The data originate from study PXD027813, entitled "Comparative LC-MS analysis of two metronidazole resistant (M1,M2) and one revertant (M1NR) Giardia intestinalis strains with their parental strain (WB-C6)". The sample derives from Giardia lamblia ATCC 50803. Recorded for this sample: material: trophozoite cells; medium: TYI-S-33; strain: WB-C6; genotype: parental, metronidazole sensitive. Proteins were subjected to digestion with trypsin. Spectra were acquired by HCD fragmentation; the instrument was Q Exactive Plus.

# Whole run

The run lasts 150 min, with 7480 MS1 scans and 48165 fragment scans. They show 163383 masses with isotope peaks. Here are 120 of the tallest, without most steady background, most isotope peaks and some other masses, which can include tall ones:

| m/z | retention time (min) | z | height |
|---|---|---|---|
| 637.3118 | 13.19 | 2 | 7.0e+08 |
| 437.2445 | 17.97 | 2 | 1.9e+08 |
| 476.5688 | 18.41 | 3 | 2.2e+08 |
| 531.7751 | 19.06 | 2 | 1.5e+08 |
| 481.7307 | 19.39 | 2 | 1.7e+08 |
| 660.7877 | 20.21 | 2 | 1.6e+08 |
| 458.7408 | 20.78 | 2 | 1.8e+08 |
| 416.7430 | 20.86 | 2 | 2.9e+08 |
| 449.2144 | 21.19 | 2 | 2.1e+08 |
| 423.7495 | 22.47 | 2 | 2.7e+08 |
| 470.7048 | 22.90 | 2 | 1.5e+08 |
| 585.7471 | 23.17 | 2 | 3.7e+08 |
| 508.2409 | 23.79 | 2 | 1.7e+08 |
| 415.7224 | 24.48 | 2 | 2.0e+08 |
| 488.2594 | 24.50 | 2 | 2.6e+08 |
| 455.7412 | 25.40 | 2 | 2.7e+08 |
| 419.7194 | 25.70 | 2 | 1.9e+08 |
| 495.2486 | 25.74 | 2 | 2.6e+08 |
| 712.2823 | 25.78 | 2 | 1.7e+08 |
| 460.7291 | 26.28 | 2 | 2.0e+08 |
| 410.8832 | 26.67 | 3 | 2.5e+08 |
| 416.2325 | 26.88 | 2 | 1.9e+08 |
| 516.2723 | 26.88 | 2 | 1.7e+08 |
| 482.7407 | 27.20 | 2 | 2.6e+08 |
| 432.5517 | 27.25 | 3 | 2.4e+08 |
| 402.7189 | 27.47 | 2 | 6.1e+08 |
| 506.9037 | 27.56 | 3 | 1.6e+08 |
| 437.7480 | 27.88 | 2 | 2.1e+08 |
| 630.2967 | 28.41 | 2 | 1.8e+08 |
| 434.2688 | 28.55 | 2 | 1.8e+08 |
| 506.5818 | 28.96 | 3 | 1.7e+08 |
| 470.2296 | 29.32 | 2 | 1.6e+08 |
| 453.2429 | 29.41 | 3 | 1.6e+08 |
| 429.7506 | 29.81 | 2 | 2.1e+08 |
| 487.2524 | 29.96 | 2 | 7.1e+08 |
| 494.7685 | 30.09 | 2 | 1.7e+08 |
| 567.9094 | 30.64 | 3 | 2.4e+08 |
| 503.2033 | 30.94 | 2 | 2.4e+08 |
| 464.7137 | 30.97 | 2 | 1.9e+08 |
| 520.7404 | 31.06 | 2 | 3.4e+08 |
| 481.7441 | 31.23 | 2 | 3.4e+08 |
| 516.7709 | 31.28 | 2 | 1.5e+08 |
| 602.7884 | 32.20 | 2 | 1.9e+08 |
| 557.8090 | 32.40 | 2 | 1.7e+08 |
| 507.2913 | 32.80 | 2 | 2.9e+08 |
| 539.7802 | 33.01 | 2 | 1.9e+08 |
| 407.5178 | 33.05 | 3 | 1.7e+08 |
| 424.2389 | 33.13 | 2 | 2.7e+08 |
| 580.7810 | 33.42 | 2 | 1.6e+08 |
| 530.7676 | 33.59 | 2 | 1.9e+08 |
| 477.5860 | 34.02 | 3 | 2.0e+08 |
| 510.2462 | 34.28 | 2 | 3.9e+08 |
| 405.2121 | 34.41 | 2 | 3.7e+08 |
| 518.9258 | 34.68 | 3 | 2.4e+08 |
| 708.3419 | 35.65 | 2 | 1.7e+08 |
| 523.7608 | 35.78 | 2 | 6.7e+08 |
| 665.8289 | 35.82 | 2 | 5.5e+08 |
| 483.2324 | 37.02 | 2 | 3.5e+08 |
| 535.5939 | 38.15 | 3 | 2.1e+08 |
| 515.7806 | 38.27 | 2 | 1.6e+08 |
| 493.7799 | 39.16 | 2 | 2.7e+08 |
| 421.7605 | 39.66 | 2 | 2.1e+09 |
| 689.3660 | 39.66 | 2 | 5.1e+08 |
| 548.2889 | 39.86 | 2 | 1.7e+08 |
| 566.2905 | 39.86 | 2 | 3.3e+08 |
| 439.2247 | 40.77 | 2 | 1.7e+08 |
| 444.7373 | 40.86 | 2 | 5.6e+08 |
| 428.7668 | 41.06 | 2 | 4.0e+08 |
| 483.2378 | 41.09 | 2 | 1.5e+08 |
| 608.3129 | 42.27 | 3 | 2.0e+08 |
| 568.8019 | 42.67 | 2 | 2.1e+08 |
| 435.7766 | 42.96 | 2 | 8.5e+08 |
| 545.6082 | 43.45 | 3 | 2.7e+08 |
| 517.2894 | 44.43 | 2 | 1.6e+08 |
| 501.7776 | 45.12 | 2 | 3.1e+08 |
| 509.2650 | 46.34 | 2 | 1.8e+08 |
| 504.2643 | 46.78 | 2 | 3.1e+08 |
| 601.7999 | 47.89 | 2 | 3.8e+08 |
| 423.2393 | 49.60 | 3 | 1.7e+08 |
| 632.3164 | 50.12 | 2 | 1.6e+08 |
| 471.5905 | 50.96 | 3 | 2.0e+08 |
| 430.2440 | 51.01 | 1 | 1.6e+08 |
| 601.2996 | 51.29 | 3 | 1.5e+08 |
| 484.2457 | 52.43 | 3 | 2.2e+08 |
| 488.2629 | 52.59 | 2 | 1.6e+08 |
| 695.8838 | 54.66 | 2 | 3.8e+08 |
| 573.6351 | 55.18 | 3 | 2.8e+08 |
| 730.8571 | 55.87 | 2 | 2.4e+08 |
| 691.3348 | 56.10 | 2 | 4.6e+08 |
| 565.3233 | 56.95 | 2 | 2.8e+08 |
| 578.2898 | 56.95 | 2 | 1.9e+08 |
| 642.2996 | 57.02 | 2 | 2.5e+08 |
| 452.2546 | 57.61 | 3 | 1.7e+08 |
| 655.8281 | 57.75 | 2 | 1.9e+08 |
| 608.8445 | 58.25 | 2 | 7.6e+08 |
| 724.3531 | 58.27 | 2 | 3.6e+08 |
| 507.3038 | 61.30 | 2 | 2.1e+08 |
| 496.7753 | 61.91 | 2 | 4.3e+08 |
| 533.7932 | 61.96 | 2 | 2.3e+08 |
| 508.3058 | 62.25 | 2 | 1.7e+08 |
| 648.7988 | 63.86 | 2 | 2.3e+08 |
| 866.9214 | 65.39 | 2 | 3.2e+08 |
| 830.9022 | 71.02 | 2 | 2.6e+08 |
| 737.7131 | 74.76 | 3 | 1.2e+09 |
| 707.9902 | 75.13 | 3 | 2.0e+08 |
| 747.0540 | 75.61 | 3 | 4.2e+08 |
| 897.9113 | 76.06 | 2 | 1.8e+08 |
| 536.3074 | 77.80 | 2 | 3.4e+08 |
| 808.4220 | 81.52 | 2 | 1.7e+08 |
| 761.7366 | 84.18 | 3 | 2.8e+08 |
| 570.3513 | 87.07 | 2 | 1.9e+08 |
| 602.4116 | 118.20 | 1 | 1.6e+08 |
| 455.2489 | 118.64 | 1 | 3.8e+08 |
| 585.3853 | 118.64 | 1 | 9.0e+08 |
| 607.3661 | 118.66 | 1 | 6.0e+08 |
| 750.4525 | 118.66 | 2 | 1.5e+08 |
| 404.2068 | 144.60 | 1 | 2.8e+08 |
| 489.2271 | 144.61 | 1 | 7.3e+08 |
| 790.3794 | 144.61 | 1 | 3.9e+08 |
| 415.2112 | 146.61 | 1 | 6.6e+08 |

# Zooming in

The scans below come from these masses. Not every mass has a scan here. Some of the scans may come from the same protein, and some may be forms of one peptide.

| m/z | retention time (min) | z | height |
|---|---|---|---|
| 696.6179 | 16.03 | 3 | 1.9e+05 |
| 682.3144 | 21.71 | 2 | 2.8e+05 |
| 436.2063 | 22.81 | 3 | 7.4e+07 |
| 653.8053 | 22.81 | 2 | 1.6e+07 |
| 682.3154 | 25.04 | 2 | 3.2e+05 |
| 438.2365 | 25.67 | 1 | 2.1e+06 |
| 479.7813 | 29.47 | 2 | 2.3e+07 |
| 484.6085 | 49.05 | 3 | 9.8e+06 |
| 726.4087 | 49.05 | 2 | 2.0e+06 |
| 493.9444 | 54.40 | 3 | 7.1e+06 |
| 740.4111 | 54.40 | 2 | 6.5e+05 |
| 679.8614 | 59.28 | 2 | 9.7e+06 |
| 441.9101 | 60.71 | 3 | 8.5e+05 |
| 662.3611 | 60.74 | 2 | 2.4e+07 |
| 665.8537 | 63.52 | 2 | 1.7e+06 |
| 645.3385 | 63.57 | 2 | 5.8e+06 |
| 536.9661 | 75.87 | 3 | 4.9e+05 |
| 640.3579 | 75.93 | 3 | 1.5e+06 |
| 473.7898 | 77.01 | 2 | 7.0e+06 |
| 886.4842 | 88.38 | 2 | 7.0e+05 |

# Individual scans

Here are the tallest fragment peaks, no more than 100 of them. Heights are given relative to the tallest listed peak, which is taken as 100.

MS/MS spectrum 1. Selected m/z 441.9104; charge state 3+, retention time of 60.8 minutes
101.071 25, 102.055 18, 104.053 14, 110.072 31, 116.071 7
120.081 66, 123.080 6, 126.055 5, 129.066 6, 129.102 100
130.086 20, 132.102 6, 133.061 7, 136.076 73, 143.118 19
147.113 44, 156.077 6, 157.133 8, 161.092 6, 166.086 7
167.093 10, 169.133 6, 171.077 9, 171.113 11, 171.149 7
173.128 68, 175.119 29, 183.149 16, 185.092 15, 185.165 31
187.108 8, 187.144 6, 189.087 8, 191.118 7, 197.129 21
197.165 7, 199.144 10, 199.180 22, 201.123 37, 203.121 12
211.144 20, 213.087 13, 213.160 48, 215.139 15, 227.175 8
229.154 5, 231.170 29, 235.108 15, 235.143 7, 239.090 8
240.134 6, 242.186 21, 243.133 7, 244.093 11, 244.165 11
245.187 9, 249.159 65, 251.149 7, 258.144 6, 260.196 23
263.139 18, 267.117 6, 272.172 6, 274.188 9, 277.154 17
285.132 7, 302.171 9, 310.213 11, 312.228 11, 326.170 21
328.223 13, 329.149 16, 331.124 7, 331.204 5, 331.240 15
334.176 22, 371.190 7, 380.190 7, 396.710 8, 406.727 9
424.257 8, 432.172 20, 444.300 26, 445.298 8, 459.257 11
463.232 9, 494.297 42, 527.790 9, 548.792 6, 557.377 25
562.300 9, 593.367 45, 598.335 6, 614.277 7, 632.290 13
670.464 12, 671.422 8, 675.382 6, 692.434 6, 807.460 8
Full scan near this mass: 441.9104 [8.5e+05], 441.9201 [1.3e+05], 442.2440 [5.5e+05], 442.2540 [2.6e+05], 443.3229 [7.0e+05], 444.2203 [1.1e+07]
Top candidate: TVTSQDVVYALK, confident
Peak labels: 101.071 is Imm-Q, 129.102 is y1-H2O, 130.086 is y1-NH3, 136.076 is Imm-Y, 147.113 is y1, 173.128 is a2, 201.123 is b2, 242.186 is y2-H2O, 260.196 is y2, 302.171 is b3, 331.124 is internal-SQD, 334.176 is internal-VYA, 371.190 is b4-H2O, 432.172 is internal-TSQD, 459.257 is y8-H2O++, 494.297 is y4, 562.300 is y10++, 593.367 is y5, 614.277 is b6-H2O, 632.290 is b6, 692.434 is y6, 807.460 is y7

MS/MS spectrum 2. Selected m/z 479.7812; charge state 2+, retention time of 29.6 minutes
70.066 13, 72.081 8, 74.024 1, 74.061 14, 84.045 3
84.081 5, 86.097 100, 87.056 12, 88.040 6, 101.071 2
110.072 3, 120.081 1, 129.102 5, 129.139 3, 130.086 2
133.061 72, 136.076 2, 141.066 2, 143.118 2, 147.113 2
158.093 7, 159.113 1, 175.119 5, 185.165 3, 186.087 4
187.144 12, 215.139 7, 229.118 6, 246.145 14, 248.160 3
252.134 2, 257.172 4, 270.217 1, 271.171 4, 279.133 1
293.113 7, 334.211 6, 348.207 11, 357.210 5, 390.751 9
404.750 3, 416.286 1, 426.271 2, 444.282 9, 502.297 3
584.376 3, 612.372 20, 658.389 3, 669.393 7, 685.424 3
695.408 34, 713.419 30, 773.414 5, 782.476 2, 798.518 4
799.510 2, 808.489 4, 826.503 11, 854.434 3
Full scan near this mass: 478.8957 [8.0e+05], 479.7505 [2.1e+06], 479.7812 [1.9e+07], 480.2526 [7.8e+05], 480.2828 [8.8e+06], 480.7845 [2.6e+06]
Top candidate: no peptide assigned

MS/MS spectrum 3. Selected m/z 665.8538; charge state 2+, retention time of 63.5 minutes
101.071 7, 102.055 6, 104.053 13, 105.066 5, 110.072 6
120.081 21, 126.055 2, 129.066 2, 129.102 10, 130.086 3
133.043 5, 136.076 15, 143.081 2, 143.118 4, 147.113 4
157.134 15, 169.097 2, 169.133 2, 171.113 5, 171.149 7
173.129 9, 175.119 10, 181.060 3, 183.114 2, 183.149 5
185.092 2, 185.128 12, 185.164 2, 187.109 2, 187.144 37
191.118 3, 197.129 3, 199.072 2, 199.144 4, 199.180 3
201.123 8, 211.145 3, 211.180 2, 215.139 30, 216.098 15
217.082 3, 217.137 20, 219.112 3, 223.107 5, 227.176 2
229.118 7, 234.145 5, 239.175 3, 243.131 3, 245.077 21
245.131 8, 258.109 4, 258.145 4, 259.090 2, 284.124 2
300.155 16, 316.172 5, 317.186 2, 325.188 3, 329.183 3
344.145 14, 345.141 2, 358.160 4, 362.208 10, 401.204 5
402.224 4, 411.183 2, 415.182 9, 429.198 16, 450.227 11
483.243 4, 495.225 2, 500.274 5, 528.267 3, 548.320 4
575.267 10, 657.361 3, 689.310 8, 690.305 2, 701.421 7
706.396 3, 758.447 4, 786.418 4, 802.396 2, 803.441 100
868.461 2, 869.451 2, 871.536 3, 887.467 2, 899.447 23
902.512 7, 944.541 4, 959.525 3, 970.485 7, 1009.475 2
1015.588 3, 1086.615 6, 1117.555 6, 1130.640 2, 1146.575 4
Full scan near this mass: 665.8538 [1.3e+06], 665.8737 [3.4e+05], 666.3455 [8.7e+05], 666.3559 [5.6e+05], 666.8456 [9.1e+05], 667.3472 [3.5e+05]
Top candidate: ALDEVPSAPLYR, confident
Peak labels: 102.055 is Imm-E, 136.076 is Imm-Y, 157.134 is a2, 175.119 is y1, 185.128 is b2, 300.155 is b3, 344.145 is internal-DEV, 358.160 is internal-LDE, 401.204 is a4, 402.224 is y7++, 411.183 is b4-H2O, 429.198 is b4, 500.274 is a5, 528.267 is b5, 548.320 is y4, 706.396 is y6, 786.418 is y7-NH3, 803.441 is y7, 902.512 is y8, 1146.575 is y10

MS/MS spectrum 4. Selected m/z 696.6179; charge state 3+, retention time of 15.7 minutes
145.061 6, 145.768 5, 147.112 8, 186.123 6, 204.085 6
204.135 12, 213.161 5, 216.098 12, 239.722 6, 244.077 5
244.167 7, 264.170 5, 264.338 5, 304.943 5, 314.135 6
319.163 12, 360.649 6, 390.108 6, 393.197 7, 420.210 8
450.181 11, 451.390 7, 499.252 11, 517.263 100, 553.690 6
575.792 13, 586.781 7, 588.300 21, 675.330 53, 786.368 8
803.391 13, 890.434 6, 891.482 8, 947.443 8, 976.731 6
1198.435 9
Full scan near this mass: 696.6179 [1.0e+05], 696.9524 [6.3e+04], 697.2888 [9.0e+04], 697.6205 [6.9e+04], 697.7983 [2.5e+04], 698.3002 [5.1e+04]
Top candidate: unassigned

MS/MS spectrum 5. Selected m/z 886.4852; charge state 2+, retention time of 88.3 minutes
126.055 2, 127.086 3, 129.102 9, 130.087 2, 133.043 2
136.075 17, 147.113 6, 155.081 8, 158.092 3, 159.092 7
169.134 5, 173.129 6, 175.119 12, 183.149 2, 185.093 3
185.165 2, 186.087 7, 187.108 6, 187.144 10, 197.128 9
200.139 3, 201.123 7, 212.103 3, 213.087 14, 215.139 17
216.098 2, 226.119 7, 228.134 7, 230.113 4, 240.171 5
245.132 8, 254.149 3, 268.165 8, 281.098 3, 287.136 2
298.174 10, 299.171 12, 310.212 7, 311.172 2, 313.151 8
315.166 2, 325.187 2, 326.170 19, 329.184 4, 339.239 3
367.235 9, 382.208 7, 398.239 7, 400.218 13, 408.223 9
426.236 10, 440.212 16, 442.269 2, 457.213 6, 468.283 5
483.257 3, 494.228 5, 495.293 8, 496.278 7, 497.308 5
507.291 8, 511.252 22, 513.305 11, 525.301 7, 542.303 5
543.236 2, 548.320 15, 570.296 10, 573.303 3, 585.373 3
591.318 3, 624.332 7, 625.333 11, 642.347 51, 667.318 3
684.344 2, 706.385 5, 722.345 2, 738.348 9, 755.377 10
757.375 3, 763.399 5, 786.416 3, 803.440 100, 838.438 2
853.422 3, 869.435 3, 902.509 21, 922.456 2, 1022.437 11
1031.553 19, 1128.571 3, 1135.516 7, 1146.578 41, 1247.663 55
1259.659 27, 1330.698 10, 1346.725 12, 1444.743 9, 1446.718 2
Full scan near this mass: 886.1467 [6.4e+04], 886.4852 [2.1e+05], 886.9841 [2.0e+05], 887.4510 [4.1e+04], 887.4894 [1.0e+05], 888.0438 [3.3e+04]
Relative to scan 3, the neutral mass is about 441.26 Da heavier. The peaks in common include scan 3's y1, y4, y6, y7, y8 and y10.
Top candidate: ITLNALDEVPSAPLYR, confident
Peak labels: 136.075 is Imm-Y, 158.092 is y1-NH3, 175.119 is y1, 187.144 is a2, 197.128 is b2-H2O, 215.139 is b2, 299.171 is internal-LNA, 310.212 is b3-H2O, 311.172 is internal-TLN-H2O, 326.170 is internal-EVP, 329.184 is internal-TLN, 400.218 is internal-TLNA, 442.269 is b4, 495.293 is b5-H2O, 496.278 is b5-NH3, 513.305 is b5, 548.320 is y4, 706.385 is y6, 786.416 is y7-NH3, 803.440 is y7, 853.422 is b8-NH3, 902.509 is y8, 1031.553 is y9, 1128.571 is y10-H2O, 1146.578 is y10, 1259.659 is y11, 1330.698 is y12, 1444.743 is y13

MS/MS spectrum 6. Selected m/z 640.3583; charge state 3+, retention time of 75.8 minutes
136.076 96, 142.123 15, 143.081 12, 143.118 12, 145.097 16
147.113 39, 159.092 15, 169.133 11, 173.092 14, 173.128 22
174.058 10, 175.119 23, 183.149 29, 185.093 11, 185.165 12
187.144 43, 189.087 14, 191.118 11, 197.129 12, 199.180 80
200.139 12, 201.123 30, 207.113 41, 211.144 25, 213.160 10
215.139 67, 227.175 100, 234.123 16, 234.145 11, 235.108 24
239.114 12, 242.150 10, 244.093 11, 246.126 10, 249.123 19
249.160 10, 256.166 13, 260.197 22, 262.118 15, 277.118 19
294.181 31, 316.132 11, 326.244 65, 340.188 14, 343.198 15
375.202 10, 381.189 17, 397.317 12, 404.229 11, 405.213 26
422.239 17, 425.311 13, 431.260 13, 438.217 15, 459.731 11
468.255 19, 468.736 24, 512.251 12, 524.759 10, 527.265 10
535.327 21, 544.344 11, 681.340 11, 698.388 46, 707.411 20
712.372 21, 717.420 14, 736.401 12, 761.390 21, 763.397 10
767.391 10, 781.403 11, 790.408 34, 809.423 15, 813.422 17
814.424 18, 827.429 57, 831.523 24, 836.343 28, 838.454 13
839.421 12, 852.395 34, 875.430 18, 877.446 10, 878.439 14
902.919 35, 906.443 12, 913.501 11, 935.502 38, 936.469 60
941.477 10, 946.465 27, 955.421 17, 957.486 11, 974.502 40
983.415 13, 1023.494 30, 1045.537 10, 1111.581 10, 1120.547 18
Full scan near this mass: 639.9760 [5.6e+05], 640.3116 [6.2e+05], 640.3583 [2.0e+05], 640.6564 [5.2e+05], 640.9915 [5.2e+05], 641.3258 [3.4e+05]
Top candidate: LLLPLEEGLQTNNLHSK, confident
Peak labels: 147.113 is y1, 199.180 is a2, 227.175 is b2, 234.145 is y2, 712.372 is y6, 781.403 is y14-H2O++, 790.408 is y14++, 813.422 is y7, 941.477 is y8, 1111.581 is y10

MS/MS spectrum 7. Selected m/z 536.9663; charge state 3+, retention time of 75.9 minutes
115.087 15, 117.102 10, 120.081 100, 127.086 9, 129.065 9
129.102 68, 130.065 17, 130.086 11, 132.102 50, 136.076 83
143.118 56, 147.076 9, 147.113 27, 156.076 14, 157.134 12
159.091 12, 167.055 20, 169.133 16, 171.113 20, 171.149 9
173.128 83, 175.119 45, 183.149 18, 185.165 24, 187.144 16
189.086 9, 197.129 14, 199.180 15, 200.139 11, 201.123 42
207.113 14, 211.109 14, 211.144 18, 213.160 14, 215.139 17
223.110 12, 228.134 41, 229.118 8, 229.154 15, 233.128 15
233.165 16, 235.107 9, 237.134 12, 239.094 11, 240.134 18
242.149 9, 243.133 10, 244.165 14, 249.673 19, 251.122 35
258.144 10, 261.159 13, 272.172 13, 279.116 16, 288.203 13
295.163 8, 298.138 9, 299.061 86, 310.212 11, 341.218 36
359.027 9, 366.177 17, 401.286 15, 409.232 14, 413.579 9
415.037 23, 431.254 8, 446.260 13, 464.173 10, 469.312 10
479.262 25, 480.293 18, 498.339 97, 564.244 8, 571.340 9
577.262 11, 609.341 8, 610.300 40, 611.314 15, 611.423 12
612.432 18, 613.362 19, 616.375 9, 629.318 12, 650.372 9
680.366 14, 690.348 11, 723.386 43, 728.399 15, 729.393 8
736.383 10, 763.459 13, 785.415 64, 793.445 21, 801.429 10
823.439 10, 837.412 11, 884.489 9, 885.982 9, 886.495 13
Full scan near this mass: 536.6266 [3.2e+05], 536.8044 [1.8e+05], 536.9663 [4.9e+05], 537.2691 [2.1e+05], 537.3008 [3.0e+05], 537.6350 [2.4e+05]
Top candidate: VHELMLVGDDPILR as its M+2 isotope, fairly confident
Peak labels: 175.119 is y1, 237.134 is b2, 240.134 is b4++, 249.673 is y4++, 288.203 is y2, 366.177 is b3, 401.286 is y3, 479.262 is b4, 498.339 is y4, 610.300 is b5, 613.362 is y5, 723.386 is b6, 728.399 is y6, 785.415 is y7, 884.489 is y8

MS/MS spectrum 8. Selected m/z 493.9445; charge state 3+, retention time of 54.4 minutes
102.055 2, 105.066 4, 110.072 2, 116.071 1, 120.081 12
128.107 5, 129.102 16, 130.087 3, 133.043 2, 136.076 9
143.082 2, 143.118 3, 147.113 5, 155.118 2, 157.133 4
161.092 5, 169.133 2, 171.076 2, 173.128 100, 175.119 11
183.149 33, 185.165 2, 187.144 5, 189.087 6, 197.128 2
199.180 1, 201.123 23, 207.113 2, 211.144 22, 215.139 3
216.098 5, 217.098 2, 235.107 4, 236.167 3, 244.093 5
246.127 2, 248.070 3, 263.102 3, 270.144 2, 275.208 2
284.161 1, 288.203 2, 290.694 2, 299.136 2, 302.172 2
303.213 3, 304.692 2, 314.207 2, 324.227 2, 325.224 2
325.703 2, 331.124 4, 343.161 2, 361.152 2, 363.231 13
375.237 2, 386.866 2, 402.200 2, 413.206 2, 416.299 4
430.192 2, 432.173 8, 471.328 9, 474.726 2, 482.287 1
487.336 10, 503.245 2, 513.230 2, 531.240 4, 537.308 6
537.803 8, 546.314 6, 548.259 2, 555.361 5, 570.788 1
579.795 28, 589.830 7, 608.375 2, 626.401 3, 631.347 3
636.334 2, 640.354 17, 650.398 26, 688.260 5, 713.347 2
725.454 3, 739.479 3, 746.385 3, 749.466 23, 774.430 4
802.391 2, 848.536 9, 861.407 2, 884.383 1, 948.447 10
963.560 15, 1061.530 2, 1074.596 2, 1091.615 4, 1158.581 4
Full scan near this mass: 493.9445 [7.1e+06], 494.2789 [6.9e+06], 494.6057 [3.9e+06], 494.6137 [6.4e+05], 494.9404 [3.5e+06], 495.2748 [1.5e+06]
Relative to scan 1, this peptide measures about 156.10 Da heavier. Shared peaks include that scan's b2 and b3. Shifted by that mass: that scan's y1 to 303.213 (y2 here), y2 to 416.299 (y3 here), y4 to 650.398 (y5 here), y5 to 749.466 (y6 here), y6 to 848.536 (y7 here).
Top candidate: TVTSQDVVYALKR, confident
Peak labels: 136.076 is Imm-Y, 161.092 is internal-TS-CO, 171.076 is internal-TS-H2O, 173.128 is a2, 175.119 is y1, 189.087 is internal-TS, 201.123 is b2, 207.113 is internal-YA-CO, 216.098 is internal-SQ, 235.107 is internal-YA, 244.093 is internal-QD, 284.161 is b3-H2O, 302.172 is b3, 303.213 is y2, 325.703 is y5++, 331.124 is internal-SQD, 343.161 is internal-QDV, 375.237 is y6++, 416.299 is y3, 430.192 is internal-SQDV, 432.173 is internal-TSQD, 482.287 is y8++, 487.336 is y4, 537.308 is y9-H2O++, 537.803 is y9-NH3++, 546.314 is y9++, 589.830 is y10++, 631.347 is y11-H2O++, 640.354 is y11++, 650.398 is y5, 713.347 is b7-H2O, 749.466 is y6, 848.536 is y7, 963.560 is y8, 1074.596 is y9-NH3, 1091.615 is y9
Likely co-fragmented peptide: LPIPISDC[Carbamidomethyl]DPVKK [z=3] - 147.113 is y1, 211.144 is b2, 275.208 is y2, 324.227 is b3, 471.328 is y4, 746.385 is y6, 948.447 is y8, 1061.530 is y9, 1158.581 is y10

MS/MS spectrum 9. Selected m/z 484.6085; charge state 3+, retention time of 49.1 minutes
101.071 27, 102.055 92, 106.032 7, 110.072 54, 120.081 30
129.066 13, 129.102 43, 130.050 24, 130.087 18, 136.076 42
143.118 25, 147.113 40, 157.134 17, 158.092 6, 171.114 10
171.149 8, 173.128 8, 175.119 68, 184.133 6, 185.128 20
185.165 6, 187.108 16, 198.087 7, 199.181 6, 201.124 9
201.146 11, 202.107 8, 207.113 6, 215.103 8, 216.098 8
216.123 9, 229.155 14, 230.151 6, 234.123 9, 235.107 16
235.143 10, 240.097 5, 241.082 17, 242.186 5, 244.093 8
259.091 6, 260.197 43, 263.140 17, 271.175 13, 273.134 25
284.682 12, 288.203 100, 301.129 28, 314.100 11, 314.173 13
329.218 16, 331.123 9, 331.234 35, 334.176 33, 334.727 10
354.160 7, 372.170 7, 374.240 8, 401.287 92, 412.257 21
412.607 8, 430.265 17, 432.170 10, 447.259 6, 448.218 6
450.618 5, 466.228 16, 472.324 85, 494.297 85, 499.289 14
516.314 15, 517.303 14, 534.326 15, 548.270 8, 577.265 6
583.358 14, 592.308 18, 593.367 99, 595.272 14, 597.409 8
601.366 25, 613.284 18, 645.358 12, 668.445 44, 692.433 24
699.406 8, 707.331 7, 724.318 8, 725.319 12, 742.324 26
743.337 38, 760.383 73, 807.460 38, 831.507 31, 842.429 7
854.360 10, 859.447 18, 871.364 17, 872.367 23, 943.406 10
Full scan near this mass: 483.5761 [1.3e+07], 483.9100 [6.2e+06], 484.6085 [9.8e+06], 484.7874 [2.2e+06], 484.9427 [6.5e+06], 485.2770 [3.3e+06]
Compared with scan 1, this peptide measures about 128.09 Da heavier. The peaks in common include that scan's y1, y2, y4, y5, y6 and y7. Shifted by that mass: scan 1's b2 to 329.218 (b3 here), b3 to 430.265 (b4 here), b6 to 760.383 (b7 here).
Top candidate: KTVTSQDVVYALK, confident
Peak labels: 101.071 is Imm-Q, 129.102 is y1-H2O, 130.087 is y1-NH3, 136.076 is Imm-Y, 147.113 is y1, 230.151 is b2, 242.186 is y2-H2O, 260.197 is y2, 314.173 is b6-H2O++, 329.218 is b3, 331.123 is internal-SQD, 331.234 is y3, 334.176 is internal-VYA, 412.257 is b4-H2O, 430.265 is b4, 432.170 is internal-TSQD, 447.259 is internal-VYAL, 494.297 is y4, 499.289 is b5-H2O, 517.303 is b5, 593.367 is y5, 645.358 is b6, 692.433 is y6, 760.383 is b7, 807.460 is y7, 842.429 is b8-NH3, 859.447 is b8

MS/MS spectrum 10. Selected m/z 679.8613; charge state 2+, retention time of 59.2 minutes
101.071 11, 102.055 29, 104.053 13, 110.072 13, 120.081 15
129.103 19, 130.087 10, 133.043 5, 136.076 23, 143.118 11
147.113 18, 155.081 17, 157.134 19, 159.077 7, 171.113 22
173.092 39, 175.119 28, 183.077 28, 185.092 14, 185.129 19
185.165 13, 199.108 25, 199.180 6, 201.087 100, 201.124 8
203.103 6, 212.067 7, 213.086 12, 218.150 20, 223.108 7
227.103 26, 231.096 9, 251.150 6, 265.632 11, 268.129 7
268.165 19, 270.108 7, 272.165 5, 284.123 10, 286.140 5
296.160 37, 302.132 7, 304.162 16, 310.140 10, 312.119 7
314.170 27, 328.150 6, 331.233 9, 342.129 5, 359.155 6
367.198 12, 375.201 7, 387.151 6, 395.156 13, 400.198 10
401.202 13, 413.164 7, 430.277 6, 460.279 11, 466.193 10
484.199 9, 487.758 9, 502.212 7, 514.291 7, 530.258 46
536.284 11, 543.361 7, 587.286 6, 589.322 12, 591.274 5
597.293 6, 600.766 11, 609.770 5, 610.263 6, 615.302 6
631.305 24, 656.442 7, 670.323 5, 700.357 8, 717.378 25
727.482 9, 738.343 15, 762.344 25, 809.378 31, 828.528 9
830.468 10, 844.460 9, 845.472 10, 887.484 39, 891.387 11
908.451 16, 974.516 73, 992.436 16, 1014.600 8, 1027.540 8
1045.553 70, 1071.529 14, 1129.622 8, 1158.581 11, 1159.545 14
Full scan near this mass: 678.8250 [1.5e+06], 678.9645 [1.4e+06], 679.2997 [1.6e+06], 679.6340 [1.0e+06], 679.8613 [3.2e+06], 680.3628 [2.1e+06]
Top candidate: EAIASGIQEEIAK, confident
Peak labels: 101.071 is Imm-Q, 102.055 is a1, 129.103 is y1-H2O, 130.087 is y1-NH3, 147.113 is y1, 173.092 is a2, 183.077 is b2-H2O, 201.087 is b2, 201.124 is y2-NH3, 218.150 is y2, 296.160 is b3-H2O, 314.170 is b3, 331.233 is y3, 367.198 is b4-H2O, 387.151 is internal-QEE, 460.279 is y4, 487.758 is y9++, 589.322 is y5, 700.357 is y6-NH3, 717.378 is y6, 830.468 is y7, 887.484 is y8, 974.516 is y9, 1027.540 is y10-H2O, 1045.553 is y10

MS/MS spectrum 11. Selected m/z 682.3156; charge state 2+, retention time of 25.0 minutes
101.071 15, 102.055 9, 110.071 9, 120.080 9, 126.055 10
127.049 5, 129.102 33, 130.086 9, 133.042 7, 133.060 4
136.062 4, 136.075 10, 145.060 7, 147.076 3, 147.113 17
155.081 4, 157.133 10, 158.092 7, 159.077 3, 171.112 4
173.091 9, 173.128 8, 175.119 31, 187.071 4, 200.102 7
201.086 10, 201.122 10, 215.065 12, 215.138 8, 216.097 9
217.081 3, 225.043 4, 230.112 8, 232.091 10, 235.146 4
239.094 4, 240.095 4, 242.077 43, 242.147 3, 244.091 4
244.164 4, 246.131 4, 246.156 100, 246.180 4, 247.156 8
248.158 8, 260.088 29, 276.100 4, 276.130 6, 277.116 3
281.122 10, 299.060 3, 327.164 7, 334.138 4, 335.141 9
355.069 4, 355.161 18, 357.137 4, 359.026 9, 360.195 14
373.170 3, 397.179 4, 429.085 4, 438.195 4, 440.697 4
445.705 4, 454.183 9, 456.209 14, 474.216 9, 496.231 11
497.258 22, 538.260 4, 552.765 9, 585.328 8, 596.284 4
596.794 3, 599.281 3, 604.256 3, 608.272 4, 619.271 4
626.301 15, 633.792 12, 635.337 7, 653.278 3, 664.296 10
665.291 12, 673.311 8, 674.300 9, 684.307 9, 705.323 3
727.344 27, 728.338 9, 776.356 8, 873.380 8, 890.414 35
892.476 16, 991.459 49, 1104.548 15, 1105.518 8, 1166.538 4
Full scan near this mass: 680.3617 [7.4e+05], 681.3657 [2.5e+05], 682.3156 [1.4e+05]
Top candidate: D[Carbamidomethyl]SLTYTEHGQR, tentative; alternatively [Carbamidomethyl]-DSLTYTEHGQR, doubtful
These differ only in where the modification sits.
Peak labels (top candidate): 101.071 is Imm-Q, 102.055 is Imm-E, 110.071 is Imm-H, 136.075 is Imm-Y, 145.060 is a1, 158.092 is y1-NH3, 173.128 is internal-SL-CO, 175.119 is y1, 201.122 is internal-SL, 215.138 is internal-LT, 232.091 is a2, 242.077 is b2-H2O, 260.088 is b2, 355.161 is b3-H2O, 360.195 is y3, 373.170 is b3, 445.705 is y7++, 456.209 is b4-H2O, 474.216 is b4, 496.231 is y8++, 497.258 is y4, 552.765 is y9++, 596.284 is y10++, 619.271 is b5-H2O, 626.301 is y5, 673.311 is prec-H2O++, 727.344 is y6, 873.380 is y7-NH3, 890.414 is y7, 991.459 is y8, 1104.548 is y9

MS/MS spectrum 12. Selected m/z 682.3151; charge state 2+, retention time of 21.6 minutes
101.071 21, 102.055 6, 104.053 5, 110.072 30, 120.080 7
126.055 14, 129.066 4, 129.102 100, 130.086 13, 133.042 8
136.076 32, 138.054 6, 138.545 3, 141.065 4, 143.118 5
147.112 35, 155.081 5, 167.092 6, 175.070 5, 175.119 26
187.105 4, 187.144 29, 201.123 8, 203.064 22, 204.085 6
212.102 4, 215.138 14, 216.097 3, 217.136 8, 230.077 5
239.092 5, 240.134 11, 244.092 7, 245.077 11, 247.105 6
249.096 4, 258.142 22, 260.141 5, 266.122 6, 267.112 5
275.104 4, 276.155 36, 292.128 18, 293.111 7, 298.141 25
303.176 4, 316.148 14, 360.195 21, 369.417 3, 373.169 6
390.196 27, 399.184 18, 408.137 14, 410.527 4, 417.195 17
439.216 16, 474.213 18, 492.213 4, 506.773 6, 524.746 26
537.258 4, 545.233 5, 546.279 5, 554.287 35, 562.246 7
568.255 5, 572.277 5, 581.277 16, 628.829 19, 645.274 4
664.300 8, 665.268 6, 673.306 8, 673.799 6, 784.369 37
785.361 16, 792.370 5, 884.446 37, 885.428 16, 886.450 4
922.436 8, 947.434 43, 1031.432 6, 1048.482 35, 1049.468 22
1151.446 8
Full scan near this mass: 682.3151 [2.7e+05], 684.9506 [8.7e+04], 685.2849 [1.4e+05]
Top candidate: DSLTYTEH[Carbamidomethyl]GQR, leaning
Peak labels: 101.071 is Imm-Q, 102.055 is Imm-E, 110.072 is Imm-H, 136.076 is Imm-Y, 175.070 is a2, 175.119 is y1, 203.064 is b2, 298.141 is b3-H2O, 303.176 is y2, 316.148 is b3, 360.195 is y3, 399.184 is b4-H2O, 417.195 is b4, 474.213 is y7++, 524.746 is y8++, 537.258 is y4-NH3, 554.287 is y4, 562.246 is b5-H2O, 572.277 is y9-H2O++, 581.277 is y9++, 673.306 is prec-H2O++, 673.799 is prec-NH3++, 784.369 is y6, 947.434 is y7, 1048.482 is y8

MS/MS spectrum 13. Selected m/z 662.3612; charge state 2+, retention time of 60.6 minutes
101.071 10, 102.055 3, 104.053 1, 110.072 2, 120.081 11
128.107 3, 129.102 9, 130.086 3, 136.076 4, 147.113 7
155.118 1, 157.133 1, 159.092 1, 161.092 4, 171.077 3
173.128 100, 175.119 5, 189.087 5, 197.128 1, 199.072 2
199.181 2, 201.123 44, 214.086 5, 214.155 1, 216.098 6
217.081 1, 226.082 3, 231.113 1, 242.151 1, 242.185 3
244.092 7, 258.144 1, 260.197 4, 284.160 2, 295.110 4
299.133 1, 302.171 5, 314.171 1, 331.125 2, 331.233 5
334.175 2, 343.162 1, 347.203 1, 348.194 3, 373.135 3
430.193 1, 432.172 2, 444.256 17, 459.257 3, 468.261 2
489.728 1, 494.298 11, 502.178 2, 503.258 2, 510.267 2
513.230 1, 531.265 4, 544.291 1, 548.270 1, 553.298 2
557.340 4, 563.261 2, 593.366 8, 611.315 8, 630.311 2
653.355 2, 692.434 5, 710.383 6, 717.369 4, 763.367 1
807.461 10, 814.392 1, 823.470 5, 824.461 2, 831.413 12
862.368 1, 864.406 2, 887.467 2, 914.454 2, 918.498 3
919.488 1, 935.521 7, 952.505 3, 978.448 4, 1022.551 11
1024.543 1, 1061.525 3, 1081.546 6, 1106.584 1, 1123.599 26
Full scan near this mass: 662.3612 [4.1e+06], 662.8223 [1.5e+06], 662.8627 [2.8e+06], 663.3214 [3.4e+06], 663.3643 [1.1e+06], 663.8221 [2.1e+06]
Same neutral mass as scan 1, in a different charge state and at about the same time. Shared peaks include scan 1's b2, b3, y1, y2, y4, y5, y6 and y7.
Top candidate: TVTSQDVVYALK, confident
Peak labels: 101.071 is Imm-Q, 129.102 is y1-H2O, 130.086 is y1-NH3, 136.076 is Imm-Y, 147.113 is y1, 161.092 is internal-TS-CO, 171.077 is internal-TS-H2O, 173.128 is a2, 189.087 is internal-TS, 201.123 is b2, 216.098 is internal-SQ, 242.185 is y2-H2O, 244.092 is internal-QD, 260.197 is y2, 284.160 is b3-H2O, 302.171 is b3, 314.171 is internal-DVV, 331.125 is internal-SQD, 331.233 is y3, 334.175 is internal-VYA, 343.162 is internal-QDV, 430.193 is internal-SQDV, 432.172 is internal-TSQD, 459.257 is y8-H2O++, 468.261 is y8++, 494.298 is y4, 553.298 is y10-H2O++, 593.366 is y5, 653.355 is prec-H2O++, 692.434 is y6, 807.461 is y7, 918.498 is y8-NH3, 935.521 is y8, 1022.551 is y9, 1123.599 is y10
Likely co-fragmented peptide: SIFM[Oxidation]NC[Carbamidomethyl]LPATR [z=2] - 175.119 is y1, 347.203 is y3, 348.194 is b3, 444.256 is y4, 557.340 is y5, 717.369 is y6, 831.413 is y7, 978.448 is y8

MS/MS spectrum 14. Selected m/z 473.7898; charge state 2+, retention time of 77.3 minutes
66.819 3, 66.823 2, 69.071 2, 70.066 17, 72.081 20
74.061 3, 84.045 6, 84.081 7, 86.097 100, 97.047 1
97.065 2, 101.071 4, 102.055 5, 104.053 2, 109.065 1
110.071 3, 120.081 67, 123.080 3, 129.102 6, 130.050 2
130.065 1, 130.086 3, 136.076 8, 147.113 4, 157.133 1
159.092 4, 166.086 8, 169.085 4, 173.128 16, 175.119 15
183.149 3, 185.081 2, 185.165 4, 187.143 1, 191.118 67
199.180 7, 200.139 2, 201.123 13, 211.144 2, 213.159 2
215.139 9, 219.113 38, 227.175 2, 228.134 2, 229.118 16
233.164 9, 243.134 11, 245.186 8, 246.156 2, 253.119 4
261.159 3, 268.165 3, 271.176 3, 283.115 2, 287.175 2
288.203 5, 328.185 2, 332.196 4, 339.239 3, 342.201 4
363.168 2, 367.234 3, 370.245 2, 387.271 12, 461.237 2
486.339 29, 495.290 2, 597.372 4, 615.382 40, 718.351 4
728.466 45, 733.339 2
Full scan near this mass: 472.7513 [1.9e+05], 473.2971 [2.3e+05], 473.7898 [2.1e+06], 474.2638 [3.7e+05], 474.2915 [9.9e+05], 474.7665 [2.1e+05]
Top candidate: AFLEVVLR, confident
Peak labels: 72.081 is Imm-V, 84.045 is Imm-E-H2O, 86.097 is Imm-L/I, 102.055 is Imm-E, 120.081 is Imm-F, 175.119 is y1, 185.165 is internal-VL-CO, 191.118 is a2, 201.123 is internal-EV-CO, 213.159 is internal-VL, 215.139 is internal-LE-CO, 219.113 is b2, 229.118 is internal-EV, 233.164 is internal-FL-CO, 243.134 is internal-LE, 261.159 is internal-FL, 271.176 is y2-NH3, 288.203 is y2, 328.185 is internal-EVV, 332.196 is b3, 342.201 is internal-LEV, 370.245 is y3-NH3, 387.271 is y3, 461.237 is b4, 486.339 is y4, 597.372 is y5-H2O, 615.382 is y5, 728.466 is y6

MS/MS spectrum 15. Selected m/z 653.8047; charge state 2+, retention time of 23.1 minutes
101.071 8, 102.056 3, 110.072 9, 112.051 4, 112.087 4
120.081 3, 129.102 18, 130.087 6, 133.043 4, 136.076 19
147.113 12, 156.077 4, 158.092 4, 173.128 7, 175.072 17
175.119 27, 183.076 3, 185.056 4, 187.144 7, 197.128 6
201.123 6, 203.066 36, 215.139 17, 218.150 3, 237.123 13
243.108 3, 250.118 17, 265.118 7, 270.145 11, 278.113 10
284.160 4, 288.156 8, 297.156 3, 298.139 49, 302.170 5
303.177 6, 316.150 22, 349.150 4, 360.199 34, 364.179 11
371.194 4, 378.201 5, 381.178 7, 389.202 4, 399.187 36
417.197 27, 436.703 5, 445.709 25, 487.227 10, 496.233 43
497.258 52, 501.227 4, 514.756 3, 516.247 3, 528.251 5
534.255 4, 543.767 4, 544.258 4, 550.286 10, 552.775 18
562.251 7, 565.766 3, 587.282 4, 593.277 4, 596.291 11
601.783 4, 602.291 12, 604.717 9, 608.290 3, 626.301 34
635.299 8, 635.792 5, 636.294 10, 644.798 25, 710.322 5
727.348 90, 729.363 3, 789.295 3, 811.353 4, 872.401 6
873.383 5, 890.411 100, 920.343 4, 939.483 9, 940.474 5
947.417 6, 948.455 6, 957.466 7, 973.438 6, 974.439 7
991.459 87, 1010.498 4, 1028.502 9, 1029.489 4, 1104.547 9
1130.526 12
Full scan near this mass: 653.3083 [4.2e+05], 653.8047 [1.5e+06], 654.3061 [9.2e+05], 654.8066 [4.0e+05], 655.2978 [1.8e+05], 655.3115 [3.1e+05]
Top candidate: DSLTYTEHGQR, confident
Peak labels: 101.071 is Imm-Q, 102.056 is Imm-E, 110.072 is Imm-H, 112.087 is Imm-R-NH3, 136.076 is Imm-Y, 158.092 is y1-NH3, 173.128 is internal-SL-CO, 175.072 is a2, 175.119 is y1, 185.056 is b2-H2O, 187.144 is internal-LT-CO, 197.128 is internal-LT-H2O, 201.123 is internal-SL, 203.066 is b2, 215.139 is internal-LT, 237.123 is internal-TY-CO, 265.118 is internal-TY, 284.160 is internal-SLT-H2O, 288.156 is a3, 298.139 is b3-H2O, 302.170 is internal-SLT, 303.177 is y2, 316.150 is b3, 360.199 is y3, 364.179 is y6++, 378.201 is internal-LTY, 389.202 is a4, 399.187 is b4-H2O, 417.197 is b4, 436.703 is y7-H2O++, 445.709 is y7++, 487.227 is y8-H2O++, 496.233 is y8++, 497.258 is y4, 543.767 is y9-H2O++, 544.258 is y9-NH3++, 552.775 is y9++, 562.251 is b5-H2O, 587.282 is y10-H2O++, 596.291 is y10++, 608.290 is y5-H2O, 626.301 is y5, 644.798 is prec-H2O++, 710.322 is y6-NH3, 727.348 is y6, 872.401 is y7-H2O, 873.383 is y7-NH3, 890.411 is y7, 947.417 is b8, 974.439 is y8-NH3, 991.459 is y8, 1104.547 is y9

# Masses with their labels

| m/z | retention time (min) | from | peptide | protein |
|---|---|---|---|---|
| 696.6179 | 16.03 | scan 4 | unassigned | - |
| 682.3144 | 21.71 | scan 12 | DSLTYTEH[Carbamidomethyl]GQR (uncertain) | Histone H4 (A8BUJ9), if the peptide is right |
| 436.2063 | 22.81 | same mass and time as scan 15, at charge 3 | DSLTYTEHGQR | Histone H4 (A8BUJ9) |
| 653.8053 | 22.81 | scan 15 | DSLTYTEHGQR | Histone H4 (A8BUJ9) |
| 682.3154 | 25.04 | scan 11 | D[Carbamidomethyl]SLTYTEHGQR (site uncertain) | Histone H4 (A8BUJ9) |
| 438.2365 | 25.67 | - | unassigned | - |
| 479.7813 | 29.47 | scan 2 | unassigned | - |
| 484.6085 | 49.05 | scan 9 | KTVTSQDVVYALK | Histone H4 (A8BUJ9) |
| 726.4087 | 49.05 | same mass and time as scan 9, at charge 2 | KTVTSQDVVYALK | Histone H4 (A8BUJ9) |
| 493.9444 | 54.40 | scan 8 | TVTSQDVVYALKR | Histone H4 (A8BUJ9) |
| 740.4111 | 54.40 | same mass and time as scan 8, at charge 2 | TVTSQDVVYALKR | Histone H4 (A8BUJ9) |
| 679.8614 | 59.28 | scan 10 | EAIASGIQEEIAK | Prefoldin subunit (A0A644F199) |
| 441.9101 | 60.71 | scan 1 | TVTSQDVVYALK | Histone H4 (A8BUJ9) |
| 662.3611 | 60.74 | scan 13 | TVTSQDVVYALK | Histone H4 (A8BUJ9) |
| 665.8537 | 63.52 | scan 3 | ALDEVPSAPLYR | Prefoldin subunit (A0A644F199) |
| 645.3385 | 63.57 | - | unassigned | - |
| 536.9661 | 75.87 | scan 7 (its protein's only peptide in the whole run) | VHELMLVGDDPILR as its M+2 isotope | non-specific serine/threonine protein kinase (A8BGC2) (rests on one peptide) |
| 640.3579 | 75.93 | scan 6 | LLLPLEEGLQTNNLHSK | Kinase, NEK (A8BTJ5) |
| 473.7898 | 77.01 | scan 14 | AFLEVVLR | Histone H4 (A8BUJ9) |
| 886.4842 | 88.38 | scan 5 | ITLNALDEVPSAPLYR | Prefoldin subunit (A0A644F199) |

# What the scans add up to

- Scans 1, 8, 9, 11, 13, 14 and 15: 5 peptides of Histone H4 (GL50803_00135002, A8BUJ9). These scans cover residues 57-89 of its 99 residues. Scan 12 may belong here too.
- Scans 3, 5 and 10: 3 peptides of Prefoldin subunit (GL50803_0061388, A0A644F199). These scans cover residues 45-60 and 72-84 of its 122 residues.